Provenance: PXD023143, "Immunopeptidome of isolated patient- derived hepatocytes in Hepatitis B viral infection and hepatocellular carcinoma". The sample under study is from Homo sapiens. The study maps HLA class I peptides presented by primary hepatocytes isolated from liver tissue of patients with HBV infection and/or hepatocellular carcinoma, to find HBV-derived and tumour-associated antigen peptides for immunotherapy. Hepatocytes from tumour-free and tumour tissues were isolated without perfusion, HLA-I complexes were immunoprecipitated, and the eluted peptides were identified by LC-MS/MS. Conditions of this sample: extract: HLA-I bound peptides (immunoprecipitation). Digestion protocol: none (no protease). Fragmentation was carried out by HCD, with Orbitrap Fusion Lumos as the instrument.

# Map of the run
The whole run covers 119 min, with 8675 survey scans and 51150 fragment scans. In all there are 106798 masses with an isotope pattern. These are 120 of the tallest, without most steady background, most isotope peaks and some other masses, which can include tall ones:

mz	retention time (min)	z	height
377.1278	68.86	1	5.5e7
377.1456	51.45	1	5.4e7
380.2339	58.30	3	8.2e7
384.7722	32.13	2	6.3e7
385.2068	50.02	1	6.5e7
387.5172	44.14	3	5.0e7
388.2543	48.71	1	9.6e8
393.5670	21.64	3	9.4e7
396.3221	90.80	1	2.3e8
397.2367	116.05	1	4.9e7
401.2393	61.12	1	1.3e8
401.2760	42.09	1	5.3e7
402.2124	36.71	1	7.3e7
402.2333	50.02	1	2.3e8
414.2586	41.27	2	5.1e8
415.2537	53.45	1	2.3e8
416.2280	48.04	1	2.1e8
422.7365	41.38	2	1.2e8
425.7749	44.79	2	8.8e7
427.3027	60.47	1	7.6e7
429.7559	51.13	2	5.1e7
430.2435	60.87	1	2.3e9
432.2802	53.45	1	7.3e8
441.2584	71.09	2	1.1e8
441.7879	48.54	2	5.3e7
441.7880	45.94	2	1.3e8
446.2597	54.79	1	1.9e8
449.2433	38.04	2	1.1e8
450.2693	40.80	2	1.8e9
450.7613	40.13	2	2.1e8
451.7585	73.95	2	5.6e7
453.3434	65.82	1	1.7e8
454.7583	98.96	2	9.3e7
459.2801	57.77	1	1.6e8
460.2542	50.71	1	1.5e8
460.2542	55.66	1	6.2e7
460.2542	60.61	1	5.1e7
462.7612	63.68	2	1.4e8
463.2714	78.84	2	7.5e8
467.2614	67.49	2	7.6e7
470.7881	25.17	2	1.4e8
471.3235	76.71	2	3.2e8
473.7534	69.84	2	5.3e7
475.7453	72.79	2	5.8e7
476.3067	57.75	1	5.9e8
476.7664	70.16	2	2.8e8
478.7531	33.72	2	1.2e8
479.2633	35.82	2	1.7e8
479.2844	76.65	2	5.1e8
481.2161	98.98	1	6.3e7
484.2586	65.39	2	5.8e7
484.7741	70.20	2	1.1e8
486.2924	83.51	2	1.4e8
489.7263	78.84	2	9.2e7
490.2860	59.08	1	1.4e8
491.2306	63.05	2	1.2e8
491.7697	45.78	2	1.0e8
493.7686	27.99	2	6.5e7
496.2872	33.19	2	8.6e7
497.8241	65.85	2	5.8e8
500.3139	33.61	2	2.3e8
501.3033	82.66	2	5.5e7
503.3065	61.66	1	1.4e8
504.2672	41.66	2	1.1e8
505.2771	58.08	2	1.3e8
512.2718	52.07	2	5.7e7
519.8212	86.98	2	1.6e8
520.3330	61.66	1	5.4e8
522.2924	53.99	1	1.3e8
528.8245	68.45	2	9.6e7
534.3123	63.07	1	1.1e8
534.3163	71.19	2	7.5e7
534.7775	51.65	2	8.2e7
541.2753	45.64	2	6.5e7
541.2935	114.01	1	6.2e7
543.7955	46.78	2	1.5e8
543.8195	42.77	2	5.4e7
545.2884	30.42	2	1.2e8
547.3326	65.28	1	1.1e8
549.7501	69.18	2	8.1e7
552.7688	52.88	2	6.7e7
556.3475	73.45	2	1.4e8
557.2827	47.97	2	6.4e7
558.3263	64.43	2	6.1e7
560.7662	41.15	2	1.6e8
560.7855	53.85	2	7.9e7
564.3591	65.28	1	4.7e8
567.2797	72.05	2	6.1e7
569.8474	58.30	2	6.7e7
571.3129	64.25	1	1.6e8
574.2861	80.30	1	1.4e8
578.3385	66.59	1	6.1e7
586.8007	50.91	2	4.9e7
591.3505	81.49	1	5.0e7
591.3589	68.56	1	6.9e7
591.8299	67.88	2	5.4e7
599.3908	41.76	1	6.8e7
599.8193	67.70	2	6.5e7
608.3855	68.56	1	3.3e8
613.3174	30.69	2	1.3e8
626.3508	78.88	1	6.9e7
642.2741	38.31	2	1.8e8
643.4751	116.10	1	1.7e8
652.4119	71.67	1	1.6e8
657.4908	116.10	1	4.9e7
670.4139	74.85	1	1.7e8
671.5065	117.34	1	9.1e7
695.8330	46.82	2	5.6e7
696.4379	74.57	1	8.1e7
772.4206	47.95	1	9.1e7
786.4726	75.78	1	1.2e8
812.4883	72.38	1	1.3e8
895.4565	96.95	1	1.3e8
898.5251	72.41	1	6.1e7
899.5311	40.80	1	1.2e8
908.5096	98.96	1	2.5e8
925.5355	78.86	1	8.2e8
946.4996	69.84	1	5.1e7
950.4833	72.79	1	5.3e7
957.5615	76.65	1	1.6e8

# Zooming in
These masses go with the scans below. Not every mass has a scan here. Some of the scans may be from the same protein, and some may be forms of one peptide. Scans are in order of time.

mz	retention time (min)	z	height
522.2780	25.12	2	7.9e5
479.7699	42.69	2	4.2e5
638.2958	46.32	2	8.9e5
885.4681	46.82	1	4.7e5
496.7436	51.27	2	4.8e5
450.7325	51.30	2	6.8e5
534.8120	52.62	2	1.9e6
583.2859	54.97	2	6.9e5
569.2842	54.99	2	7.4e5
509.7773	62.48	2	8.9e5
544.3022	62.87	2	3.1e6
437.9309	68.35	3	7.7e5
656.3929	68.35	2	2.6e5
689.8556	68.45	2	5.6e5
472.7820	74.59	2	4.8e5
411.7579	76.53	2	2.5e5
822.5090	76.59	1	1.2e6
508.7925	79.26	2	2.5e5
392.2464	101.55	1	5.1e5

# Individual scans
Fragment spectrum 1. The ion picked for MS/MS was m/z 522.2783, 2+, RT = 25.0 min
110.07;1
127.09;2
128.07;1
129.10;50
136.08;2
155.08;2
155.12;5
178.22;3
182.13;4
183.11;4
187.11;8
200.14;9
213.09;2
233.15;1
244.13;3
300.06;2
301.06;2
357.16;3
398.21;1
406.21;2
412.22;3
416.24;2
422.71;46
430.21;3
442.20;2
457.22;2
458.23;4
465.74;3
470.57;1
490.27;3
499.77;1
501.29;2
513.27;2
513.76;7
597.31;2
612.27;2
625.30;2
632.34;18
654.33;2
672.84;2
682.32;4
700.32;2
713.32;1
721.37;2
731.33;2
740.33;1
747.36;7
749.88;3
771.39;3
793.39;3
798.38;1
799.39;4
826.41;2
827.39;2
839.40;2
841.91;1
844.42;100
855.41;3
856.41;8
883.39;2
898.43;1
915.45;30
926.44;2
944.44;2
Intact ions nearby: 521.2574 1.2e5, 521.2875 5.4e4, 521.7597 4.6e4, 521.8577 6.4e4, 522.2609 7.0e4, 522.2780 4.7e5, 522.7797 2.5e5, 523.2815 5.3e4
Putative peptide: KAPDNRETL
ID confidence: very high, 99%
Source protein: Dolichyl-diphosphooligosaccharide--protein glycosyltransferase subunit STT3B (STT3B, Q8TCJ2)
Peak assignments: 233.15 -> y2+; 632.34 -> y5+; 747.36 -> y6+; 844.42 -> y7+; 422.71 -> y7++; 915.45 -> y8+; 458.23 -> y8++; 200.14 -> b2+; 412.22 -> b4+; 406.21 -> b7++; 826.41 -> y7-H2O+; 827.39 -> y7-NH3+; 898.43 -> y8-NH3+; 182.13 -> b2-H2O+; 183.11 -> b2-NH3+; 793.39 -> b7-H2O+; 513.27 -> parent-H2O++; 513.76 -> parent-NH3++; 213.09 -> int PD; 612.27 -> int PDNRE; 713.32 -> int PDNRET

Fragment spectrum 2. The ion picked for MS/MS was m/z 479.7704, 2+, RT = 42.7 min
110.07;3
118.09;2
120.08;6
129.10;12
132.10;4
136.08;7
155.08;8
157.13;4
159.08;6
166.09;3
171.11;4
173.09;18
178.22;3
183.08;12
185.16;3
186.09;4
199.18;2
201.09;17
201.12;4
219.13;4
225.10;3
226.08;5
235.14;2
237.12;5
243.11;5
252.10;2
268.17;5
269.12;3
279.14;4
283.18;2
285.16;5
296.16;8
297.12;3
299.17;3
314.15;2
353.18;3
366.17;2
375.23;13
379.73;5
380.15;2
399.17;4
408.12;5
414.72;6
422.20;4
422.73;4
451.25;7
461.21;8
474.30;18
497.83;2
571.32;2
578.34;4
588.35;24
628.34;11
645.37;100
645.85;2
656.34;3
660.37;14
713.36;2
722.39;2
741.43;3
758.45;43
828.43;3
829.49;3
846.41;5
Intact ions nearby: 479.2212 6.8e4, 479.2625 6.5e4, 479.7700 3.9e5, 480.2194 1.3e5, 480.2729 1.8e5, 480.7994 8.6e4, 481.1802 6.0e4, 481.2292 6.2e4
Putative peptide: EALGNVRTV
ID confidence: very high, 99%
Source protein: Mitochondrial potassium channel ATP-binding subunit (ABCB8, Q9NUT2)
Peak assignments: 118.09 -> y1+; 219.13 -> y2+; 375.23 -> y3+; 474.30 -> y4+; 588.35 -> y5+; 645.37 -> y6+; 758.45 -> y7+; 379.73 -> y7++; 829.49 -> y8+; 201.09 -> b2+; 201.12 -> y2-H2O+; 571.32 -> y5-NH3+; 628.34 -> y6-NH3+; 741.43 -> y7-NH3+; 183.08 -> b2-H2O+; 296.16 -> b3-H2O+; 353.18 -> b4-H2O+; 722.39 -> b7-H2O+; 173.09 -> a2+; 171.11 -> int LG; 285.16 -> int LGN

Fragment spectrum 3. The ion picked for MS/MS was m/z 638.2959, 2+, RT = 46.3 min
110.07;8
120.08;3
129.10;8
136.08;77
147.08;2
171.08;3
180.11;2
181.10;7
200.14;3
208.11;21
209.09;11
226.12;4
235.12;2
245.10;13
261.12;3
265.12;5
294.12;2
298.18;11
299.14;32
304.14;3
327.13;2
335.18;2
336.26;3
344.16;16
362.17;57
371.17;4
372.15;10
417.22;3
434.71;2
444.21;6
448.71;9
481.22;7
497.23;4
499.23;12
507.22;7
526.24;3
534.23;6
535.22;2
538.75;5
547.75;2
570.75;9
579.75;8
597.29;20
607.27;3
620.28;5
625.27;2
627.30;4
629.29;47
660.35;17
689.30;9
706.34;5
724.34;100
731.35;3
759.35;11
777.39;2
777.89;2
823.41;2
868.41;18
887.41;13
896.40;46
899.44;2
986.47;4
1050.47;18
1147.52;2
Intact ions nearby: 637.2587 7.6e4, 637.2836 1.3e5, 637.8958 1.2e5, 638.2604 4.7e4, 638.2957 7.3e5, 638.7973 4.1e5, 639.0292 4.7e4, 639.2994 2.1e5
Putative peptide: QPYYPQHPM(ox)V
ID confidence: very high, 99%
Source protein: Nuclear factor of activated T-cells, cytoplasmic 2 (NFATC2, Q13469)
Peak assignments: 265.12 -> y2+; 362.17 -> y3+; 499.23 -> y4+; 627.30 -> y5+; 724.34 -> y6+; 887.41 -> y7+; 444.21 -> y7++; 1050.47 -> y8+; 1147.52 -> y9+; 226.12 -> b2+; 579.75 -> b9++; 298.18 -> y3-CH4SO+; 344.16 -> y3-H2O+; 481.22 -> y4-H2O+; 660.35 -> y6-CH4SO+; 823.41 -> y7-CH4SO+; 986.47 -> y8-CH4SO+; 208.11 -> b2-H2O+; 209.09 -> b2-NH3+; 371.17 -> b3-H2O+; 372.15 -> b3-NH3+; 534.23 -> b4-H2O+; 535.22 -> b4-NH3+; 759.35 -> b6-H2O+; 896.40 -> b7-H2O+; 448.71 -> b7-H2O++; 497.23 -> b8-H2O++; 570.75 -> b9-H2O++; 629.29 -> parent-H2O++; 235.12 -> int HP; 245.10 -> int PM(ox); 261.12 -> int PY; 299.14 -> int YY-CO; 327.13 -> int YY; 526.24 -> int YPQH; 607.27 -> int PQHPM(ox); 110.07 -> H immonium; 136.08 -> Y immonium

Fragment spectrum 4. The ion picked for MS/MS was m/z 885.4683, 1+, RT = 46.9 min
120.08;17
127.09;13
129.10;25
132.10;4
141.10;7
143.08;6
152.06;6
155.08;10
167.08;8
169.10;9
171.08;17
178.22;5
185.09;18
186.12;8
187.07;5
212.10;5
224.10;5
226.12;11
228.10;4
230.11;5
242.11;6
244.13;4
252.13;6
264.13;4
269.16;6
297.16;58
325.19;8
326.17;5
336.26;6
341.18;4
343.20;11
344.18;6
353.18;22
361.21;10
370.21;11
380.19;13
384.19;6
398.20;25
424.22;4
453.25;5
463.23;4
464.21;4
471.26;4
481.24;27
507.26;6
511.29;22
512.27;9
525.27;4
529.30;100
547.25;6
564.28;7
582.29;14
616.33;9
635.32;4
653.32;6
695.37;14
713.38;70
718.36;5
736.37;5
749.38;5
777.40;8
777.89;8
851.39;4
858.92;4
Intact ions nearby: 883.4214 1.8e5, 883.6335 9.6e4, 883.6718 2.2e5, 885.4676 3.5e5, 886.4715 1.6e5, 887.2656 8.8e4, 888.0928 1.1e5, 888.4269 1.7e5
Putative peptide: TAPSPAQTL
ID confidence: very high, 99%
Source protein: Septin-9 (SEPTIN9, Q9UHD8)
Peak assignments: 132.10 -> y1+; 361.21 -> y3+; 529.30 -> y5+; 616.33 -> y6+; 713.38 -> y7+; 525.27 -> b6+; 653.32 -> b7+; 343.20 -> y3-H2O+; 511.29 -> y5-H2O+; 512.27 -> y5-NH3+; 695.37 -> y7-H2O+; 507.26 -> b6-H2O+; 635.32 -> b7-H2O+; 736.37 -> b8-H2O+; 297.16 -> int PAQ; 353.18 -> int APSP; 384.19 -> int SPAQ; 398.20 -> int PAQT; 481.24 -> int PSPAQ; 582.29 -> int PSPAQT

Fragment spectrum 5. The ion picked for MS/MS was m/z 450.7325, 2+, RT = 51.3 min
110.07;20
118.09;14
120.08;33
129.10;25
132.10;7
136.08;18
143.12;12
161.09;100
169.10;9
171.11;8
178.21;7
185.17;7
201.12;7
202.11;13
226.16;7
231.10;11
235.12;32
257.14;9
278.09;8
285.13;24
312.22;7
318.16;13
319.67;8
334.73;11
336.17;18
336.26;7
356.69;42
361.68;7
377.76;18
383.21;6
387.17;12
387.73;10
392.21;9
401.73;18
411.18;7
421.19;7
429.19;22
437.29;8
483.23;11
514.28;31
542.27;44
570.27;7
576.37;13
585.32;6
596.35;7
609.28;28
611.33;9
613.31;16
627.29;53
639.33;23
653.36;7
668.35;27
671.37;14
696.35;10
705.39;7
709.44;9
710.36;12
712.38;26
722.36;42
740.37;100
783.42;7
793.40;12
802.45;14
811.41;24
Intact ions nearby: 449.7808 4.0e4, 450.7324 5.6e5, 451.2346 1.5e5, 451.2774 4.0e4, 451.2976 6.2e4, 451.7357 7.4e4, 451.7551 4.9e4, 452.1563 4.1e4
Putative peptide: TPHFSGLAA
ID confidence: very high, 99%
Source protein: Elongation factor Tu, mitochondrial (TUFM, P49411)
Peak assignments: 161.09 -> y2+; 336.17 -> b3+; 483.23 -> b4+; 570.27 -> b5+; 627.29 -> b6+; 740.37 -> b7+; 811.41 -> b8+; 318.16 -> b3-H2O+; 609.28 -> b6-H2O+; 722.36 -> b7-H2O+; 361.68 -> b7-H2O++; 793.40 -> b8-H2O+; 171.11 -> a2+; 542.27 -> a5+; 712.38 -> a7+; 783.42 -> a8+; 235.12 -> int PH; 257.14 -> int HF-CO; 285.13 -> int HF; 429.19 -> int HFSG; 639.33 -> int PHFSGL; 110.07 -> H immonium; 120.08 -> F immonium

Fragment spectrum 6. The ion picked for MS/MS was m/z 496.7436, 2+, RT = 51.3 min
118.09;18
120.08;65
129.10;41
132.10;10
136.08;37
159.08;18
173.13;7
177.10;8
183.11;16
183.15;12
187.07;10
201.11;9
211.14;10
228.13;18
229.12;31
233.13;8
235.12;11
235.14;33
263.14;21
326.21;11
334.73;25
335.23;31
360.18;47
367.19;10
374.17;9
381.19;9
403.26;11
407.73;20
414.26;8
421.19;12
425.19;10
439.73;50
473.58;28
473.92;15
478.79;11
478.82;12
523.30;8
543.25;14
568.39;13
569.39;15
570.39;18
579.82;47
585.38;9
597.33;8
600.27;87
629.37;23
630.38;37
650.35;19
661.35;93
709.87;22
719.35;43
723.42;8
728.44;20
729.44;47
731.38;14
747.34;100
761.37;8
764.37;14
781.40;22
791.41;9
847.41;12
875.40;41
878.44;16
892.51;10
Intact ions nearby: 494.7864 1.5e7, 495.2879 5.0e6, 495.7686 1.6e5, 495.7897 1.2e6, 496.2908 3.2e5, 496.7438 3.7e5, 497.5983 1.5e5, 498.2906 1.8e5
Putative peptide: DAREAGFQV
ID confidence: very high, 98%
Source protein: Fc receptor-like A (FCRLA, Q7L513)
Peak assignments: 118.09 -> y1+; 187.07 -> b2+; 543.25 -> b5+; 600.27 -> b6+; 747.34 -> b7+; 374.17 -> b7++; 875.40 -> b8+; 228.13 -> y2-H2O+; 229.12 -> y2-NH3+; 159.08 -> a2+; 719.35 -> a7+; 847.41 -> a8+; 120.08 -> F immonium

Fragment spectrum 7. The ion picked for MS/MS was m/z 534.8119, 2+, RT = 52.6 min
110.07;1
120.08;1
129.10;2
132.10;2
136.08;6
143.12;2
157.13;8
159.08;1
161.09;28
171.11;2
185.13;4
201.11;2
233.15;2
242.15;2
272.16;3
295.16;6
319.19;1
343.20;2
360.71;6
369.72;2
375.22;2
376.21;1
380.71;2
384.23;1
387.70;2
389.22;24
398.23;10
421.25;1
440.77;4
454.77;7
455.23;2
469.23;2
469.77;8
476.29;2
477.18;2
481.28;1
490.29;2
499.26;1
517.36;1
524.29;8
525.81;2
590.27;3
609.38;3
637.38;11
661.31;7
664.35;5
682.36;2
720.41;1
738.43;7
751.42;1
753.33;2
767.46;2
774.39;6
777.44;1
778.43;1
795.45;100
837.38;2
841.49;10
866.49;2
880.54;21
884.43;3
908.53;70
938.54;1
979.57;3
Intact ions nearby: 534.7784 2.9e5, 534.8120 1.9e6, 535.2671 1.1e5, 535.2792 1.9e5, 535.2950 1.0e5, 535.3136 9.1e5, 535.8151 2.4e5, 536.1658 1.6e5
Putative peptide: RPNGVITGLAA
ID confidence: very high, 99%
Source protein: UAP56-interacting factor (FYTTD1, Q96QD9)
Peak assignments: 161.09 -> y2+; 524.29 -> b5+; 637.38 -> b6+; 319.19 -> b6++; 738.43 -> b7+; 369.72 -> b7++; 795.45 -> b8+; 398.23 -> b8++; 908.53 -> b9+; 454.77 -> b9++; 979.57 -> b10+; 490.29 -> b10++; 720.41 -> b7-H2O+; 360.71 -> b7-H2O++; 777.44 -> b8-H2O+; 778.43 -> b8-NH3+; 389.22 -> b8-H2O++; 481.28 -> b10-H2O++; 609.38 -> a6+; 880.54 -> a9+; 525.81 -> parent-H2O++; 143.12 -> int GL-CO; 157.13 -> int LA-CO; 159.08 -> int TG; 171.11 -> int GL; 185.13 -> int LA; 242.15 -> int GLA; 272.16 -> int ITG; 343.20 -> int TGLA

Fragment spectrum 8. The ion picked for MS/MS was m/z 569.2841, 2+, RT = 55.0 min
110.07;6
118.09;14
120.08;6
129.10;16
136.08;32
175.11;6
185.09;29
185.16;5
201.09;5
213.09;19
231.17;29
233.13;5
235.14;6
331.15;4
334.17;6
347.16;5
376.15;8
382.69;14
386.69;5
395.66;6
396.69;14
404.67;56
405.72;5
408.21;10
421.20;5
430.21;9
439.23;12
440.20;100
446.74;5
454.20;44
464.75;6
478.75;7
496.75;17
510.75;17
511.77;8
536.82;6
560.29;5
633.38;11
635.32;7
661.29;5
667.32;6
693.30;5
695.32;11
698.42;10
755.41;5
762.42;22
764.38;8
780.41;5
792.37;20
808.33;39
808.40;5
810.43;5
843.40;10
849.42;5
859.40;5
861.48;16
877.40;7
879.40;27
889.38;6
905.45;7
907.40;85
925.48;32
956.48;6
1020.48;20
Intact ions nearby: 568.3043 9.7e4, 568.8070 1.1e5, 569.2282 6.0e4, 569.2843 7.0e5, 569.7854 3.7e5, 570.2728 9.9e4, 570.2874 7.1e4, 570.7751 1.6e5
Putative peptide: DPYERM(ox)VLV
ID confidence: very high, 99%
Source protein: Oxysterol-binding protein-related protein 6 (OSBPL6, Q9BZF3)
Peak assignments: 118.09 -> y1+; 231.17 -> y2+; 633.38 -> y5+; 762.42 -> y6+; 925.48 -> y7+; 511.77 -> y8++; 213.09 -> b2+; 376.15 -> b3+; 661.29 -> b5+; 331.15 -> b5++; 808.33 -> b6+; 404.67 -> b6++; 907.40 -> b7+; 454.20 -> b7++; 1020.48 -> b8+; 510.75 -> b8++; 698.42 -> y6-CH4SO+; 861.48 -> y7-CH4SO+; 395.66 -> b6-H2O++; 843.40 -> b7-CH4SO+; 889.38 -> b7-H2O+; 956.48 -> b8-CH4SO+; 185.09 -> a2+; 879.40 -> a7+; 693.30 -> int PYERM(ox); 792.37 -> int PYERM(ox)V; 136.08 -> Y immonium

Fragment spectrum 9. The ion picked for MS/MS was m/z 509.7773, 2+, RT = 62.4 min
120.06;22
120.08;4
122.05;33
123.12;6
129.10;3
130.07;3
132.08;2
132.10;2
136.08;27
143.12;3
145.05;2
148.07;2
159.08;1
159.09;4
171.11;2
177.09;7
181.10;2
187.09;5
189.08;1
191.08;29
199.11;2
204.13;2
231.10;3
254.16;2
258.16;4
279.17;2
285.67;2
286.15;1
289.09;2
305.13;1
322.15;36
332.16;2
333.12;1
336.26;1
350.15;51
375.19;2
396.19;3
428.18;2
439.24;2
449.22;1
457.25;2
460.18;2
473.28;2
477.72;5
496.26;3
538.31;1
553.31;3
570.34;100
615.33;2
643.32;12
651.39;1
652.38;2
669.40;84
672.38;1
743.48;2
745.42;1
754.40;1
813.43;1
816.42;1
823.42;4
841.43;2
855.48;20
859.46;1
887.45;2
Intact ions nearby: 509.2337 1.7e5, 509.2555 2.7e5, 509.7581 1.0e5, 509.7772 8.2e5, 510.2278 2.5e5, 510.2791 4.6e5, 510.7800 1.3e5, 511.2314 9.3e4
Putative peptide: YWVPRNAL
ID confidence: very high, 99%
Source protein: HLA class II histocompatibility antigen, DM alpha chain (HLA-DMA, P28067)
Peak assignments: 132.10 -> y1+; 473.28 -> y4+; 570.34 -> y5+; 285.67 -> y5++; 669.40 -> y6+; 855.48 -> y7+; 350.15 -> b2+; 449.22 -> b3+; 816.42 -> b6+; 887.45 -> b7+; 553.31 -> y5-NH3+; 652.38 -> y6-NH3+; 322.15 -> a2+; 859.46 -> a7+; 254.16 -> int PR; 258.16 -> int WV-CO; 286.15 -> int WV; 439.24 -> int PRNA; 136.08 -> Y immonium; 159.09 -> W immonium
Probably co-isolated: KGYFFPTSA, 2+, precursor 509.26. Ions: 177.09 -> y2+; 375.19 -> y4+; 496.26 -> b4+; 643.32 -> b5+; 841.43 -> b7+

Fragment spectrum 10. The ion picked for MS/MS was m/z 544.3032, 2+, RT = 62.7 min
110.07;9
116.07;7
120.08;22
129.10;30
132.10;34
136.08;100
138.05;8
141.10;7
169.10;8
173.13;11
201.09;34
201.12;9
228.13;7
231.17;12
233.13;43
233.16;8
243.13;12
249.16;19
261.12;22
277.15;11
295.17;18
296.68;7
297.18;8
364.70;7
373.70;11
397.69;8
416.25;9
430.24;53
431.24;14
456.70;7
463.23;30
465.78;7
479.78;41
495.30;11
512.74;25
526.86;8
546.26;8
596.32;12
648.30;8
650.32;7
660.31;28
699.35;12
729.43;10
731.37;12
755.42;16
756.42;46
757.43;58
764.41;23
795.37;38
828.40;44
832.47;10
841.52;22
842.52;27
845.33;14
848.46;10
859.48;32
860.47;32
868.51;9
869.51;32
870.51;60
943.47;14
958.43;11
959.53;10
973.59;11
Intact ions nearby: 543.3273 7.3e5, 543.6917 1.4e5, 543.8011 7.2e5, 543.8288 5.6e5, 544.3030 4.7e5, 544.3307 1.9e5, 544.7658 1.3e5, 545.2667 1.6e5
Putative peptide: not identified

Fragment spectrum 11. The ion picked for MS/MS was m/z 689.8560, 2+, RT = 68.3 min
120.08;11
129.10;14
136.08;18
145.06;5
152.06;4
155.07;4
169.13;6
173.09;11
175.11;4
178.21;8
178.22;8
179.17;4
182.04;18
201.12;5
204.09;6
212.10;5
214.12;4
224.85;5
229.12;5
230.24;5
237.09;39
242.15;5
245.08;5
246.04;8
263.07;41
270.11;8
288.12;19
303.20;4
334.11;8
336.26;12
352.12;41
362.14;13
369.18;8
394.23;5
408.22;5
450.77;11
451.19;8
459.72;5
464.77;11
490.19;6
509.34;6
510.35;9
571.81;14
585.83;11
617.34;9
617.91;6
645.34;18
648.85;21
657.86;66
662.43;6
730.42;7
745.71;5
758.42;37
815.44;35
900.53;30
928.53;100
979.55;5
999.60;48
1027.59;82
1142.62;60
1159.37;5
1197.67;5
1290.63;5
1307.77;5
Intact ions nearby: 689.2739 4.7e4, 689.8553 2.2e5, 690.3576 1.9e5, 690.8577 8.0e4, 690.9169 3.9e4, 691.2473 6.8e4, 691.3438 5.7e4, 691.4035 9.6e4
Putative peptide: YPREVLGLVDM(ox)A
ID confidence: very high, 99%
Source protein: Exocyst complex component 3-like protein 2 (EXOC3L2, Q2M3D2)
Peak assignments: 237.09 -> y2+; 352.12 -> y3+; 451.19 -> y4+; 645.34 -> b5+; 758.42 -> b6+; 815.44 -> b7+; 408.22 -> b7++; 928.53 -> b8+; 464.77 -> b8++; 1027.59 -> b9+; 1142.62 -> b10+; 571.81 -> b10++; 173.09 -> y2-CH4SO+; 288.12 -> y3-CH4SO+; 334.11 -> y3-H2O+; 617.34 -> a5+; 730.42 -> a6+; 900.53 -> a8+; 999.60 -> a9+; 657.86 -> parent-CH4SO++; 201.12 -> int EV-CO; 229.12 -> int EV; 263.07 -> int DM(ox); 362.14 -> int VDM(ox); 136.08 -> Y immonium

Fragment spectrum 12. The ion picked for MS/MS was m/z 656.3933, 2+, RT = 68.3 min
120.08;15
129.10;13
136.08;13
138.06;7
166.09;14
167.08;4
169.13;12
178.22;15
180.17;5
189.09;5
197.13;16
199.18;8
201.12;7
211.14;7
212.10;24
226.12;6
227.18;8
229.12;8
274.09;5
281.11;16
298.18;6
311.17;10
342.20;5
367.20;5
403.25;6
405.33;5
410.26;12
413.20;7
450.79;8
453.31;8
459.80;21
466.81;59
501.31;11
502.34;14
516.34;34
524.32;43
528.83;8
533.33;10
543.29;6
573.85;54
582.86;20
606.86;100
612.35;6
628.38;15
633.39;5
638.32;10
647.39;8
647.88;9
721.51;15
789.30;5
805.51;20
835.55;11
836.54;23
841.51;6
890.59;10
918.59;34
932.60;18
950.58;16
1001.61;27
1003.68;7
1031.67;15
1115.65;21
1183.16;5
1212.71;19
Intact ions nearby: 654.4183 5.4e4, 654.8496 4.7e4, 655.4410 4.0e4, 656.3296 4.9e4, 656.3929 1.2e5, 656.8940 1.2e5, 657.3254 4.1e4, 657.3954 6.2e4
Putative peptide: VPNPRIKLIDF
ID confidence: very high, 99%
Source protein: Death-associated protein kinase 3 (DAPK3, O43293)
Peak assignments: 166.09 -> y1+; 281.11 -> y2+; 1001.61 -> y8+; 501.31 -> y8++; 1115.65 -> y9+; 1212.71 -> y10+; 606.86 -> y10++; 197.13 -> b2+; 311.17 -> b3+; 805.51 -> b7+; 403.25 -> b7++; 918.59 -> b8+; 459.80 -> b8++; 1031.67 -> b9+; 516.34 -> b9++; 573.85 -> b10++; 450.79 -> b8-H2O++; 169.13 -> a2+; 890.59 -> a8+; 1003.68 -> a9+; 647.39 -> parent-H2O++; 647.88 -> parent-NH3++; 199.18 -> int LI-CO; 201.12 -> int ID-CO; 212.10 -> int PN; 227.18 -> int LI; 229.12 -> int ID; 342.20 -> int LID; 721.51 -> int PRIKLI; 120.08 -> F immonium

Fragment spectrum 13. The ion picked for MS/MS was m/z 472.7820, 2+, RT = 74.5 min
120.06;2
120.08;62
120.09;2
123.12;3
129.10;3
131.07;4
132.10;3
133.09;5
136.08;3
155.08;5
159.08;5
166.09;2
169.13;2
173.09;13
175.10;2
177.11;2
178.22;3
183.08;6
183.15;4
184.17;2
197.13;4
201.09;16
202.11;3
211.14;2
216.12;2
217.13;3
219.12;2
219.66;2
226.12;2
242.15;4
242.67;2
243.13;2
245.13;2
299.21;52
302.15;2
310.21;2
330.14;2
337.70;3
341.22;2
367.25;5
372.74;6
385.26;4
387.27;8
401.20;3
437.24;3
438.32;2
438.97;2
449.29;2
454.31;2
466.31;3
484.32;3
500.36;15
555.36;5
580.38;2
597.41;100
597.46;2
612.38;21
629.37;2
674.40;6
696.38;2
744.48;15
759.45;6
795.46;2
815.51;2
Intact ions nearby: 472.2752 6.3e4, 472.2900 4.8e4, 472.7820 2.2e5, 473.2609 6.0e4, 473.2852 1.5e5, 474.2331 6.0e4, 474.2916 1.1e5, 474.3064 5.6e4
Putative peptide: EAFPLRVI
ID confidence: very high, 99%
Source protein: Alpha-mannosidase 2x (MAN2A2, P49641)
Peak assignments: 132.10 -> y1+; 387.27 -> y3+; 500.36 -> y4+; 597.41 -> y5+; 299.21 -> y5++; 744.48 -> y6+; 372.74 -> y6++; 815.51 -> y7+; 201.09 -> b2+; 580.38 -> y5-NH3+; 183.08 -> b2-H2O+; 330.14 -> b3-H2O+; 696.38 -> b6-H2O+; 173.09 -> a2+; 183.15 -> int PL-CO; 211.14 -> int PL; 217.13 -> int FP-CO; 245.13 -> int FP; 367.25 -> int PLR; 466.31 -> int PLRV; 120.08 -> F immonium
Probably co-isolated: DAFGGLPRL, 2+, precursor 473.26. Ions: 385.26 -> y3+; 555.36 -> y5+; 612.38 -> y6+; 759.45 -> y7+

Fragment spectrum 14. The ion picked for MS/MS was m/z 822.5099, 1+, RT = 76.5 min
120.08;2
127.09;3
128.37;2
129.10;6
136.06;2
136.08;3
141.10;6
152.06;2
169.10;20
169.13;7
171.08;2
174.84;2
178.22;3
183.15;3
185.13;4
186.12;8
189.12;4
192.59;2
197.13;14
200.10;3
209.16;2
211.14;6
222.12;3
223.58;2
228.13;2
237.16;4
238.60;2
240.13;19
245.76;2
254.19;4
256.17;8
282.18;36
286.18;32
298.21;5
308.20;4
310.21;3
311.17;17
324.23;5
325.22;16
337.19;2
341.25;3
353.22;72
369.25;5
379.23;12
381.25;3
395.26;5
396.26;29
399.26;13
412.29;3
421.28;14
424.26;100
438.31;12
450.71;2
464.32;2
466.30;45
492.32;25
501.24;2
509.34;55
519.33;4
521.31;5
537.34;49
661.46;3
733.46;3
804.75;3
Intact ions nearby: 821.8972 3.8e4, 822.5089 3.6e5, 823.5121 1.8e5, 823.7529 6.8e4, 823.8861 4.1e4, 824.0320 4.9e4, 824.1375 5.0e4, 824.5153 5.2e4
Putative peptide: APALALPVA
ID confidence: high, 95%
Source protein: Alpha-mannosidase 2x (MAN2A2, P49641)
Peak assignments: 189.12 -> y2+; 286.18 -> y3+; 399.26 -> y4+; 169.10 -> b2+; 240.13 -> b3+; 353.22 -> b4+; 424.26 -> b5+; 537.34 -> b6+; 733.46 -> b8+; 381.25 -> y4-H2O+; 519.33 -> b6-H2O+; 141.10 -> a2+; 325.22 -> a4+; 396.26 -> a5+; 509.34 -> a6+; 169.13 -> int PV-CO; 183.15 -> int LP-CO; 185.13 -> int AL; 197.13 -> int PV; 211.14 -> int LP; 256.17 -> int ALA; 282.18 -> int PAL; 298.21 -> int LAL; 310.21 -> int LPV; 369.25 -> int ALAL; 395.26 -> int LALP; 466.30 -> int PALAL

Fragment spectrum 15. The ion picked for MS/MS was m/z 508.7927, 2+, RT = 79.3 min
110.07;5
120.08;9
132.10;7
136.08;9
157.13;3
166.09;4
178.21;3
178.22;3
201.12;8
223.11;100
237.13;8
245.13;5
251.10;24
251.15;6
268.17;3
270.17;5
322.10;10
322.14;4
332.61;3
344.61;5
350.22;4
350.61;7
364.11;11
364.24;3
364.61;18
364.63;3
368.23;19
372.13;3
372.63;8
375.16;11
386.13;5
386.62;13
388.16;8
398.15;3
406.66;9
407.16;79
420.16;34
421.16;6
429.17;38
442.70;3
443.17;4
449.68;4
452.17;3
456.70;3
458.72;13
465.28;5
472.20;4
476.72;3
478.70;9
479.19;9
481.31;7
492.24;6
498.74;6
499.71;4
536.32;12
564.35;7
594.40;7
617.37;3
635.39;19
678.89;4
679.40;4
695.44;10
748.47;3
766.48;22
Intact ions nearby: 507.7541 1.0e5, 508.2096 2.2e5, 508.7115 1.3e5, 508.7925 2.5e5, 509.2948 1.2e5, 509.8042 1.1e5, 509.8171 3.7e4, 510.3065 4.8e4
Putative peptide: SYATLLHVL
ID confidence: very high, 99%
Source protein: G-protein coupled receptor 39 (GPR39, O43194)
Peak assignments: 132.10 -> y1+; 368.23 -> y3+; 481.31 -> y4+; 594.40 -> y5+; 695.44 -> y6+; 766.48 -> y7+; 251.10 -> b2+; 322.14 -> b3+; 350.22 -> y3-H2O+; 748.47 -> y7-H2O+; 223.11 -> a2+; 364.24 -> int LLH; 465.28 -> int TLLH; 110.07 -> H immonium; 136.08 -> Y immonium

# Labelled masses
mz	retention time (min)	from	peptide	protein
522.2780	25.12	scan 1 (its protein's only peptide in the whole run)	KAPDNRETL	STT3B (rests on one peptide)
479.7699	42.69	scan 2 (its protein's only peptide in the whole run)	EALGNVRTV	ABCB8 (rests on one peptide)
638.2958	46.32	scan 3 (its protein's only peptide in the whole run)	QPYYPQHPM(ox)V	NFATC2 (rests on one peptide)
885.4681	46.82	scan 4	TAPSPAQTL	SEPTIN9
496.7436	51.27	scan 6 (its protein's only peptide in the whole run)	DAREAGFQV	FCRLA (rests on one peptide)
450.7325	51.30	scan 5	TPHFSGLAA	TUFM
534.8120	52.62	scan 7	RPNGVITGLAA	FYTTD1
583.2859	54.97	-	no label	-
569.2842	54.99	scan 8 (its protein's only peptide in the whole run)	DPYERM(ox)VLV	OSBPL6 (rests on one peptide)
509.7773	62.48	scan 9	YWVPRNAL	HLA-DMA
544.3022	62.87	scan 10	no label	-
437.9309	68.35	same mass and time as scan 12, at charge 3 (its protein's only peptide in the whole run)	VPNPRIKLIDF	DAPK3 (rests on one peptide)
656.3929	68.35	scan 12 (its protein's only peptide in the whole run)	VPNPRIKLIDF	DAPK3 (rests on one peptide)
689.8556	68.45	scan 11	YPREVLGLVDM(ox)A	EXOC3L2
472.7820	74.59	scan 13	EAFPLRVI	MAN2A2
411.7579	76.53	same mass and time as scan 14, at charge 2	APALALPVA	MAN2A2
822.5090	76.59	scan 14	APALALPVA	MAN2A2
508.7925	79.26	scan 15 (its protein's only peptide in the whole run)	SYATLLHVL	GPR39 (rests on one peptide)
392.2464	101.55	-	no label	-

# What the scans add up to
- Scans 13 and 14: 2 peptides of Alpha-mannosidase 2x (MAN2A2, P49641). These scans cover residues 749-756 and 1021-1029 of its 1150 residues.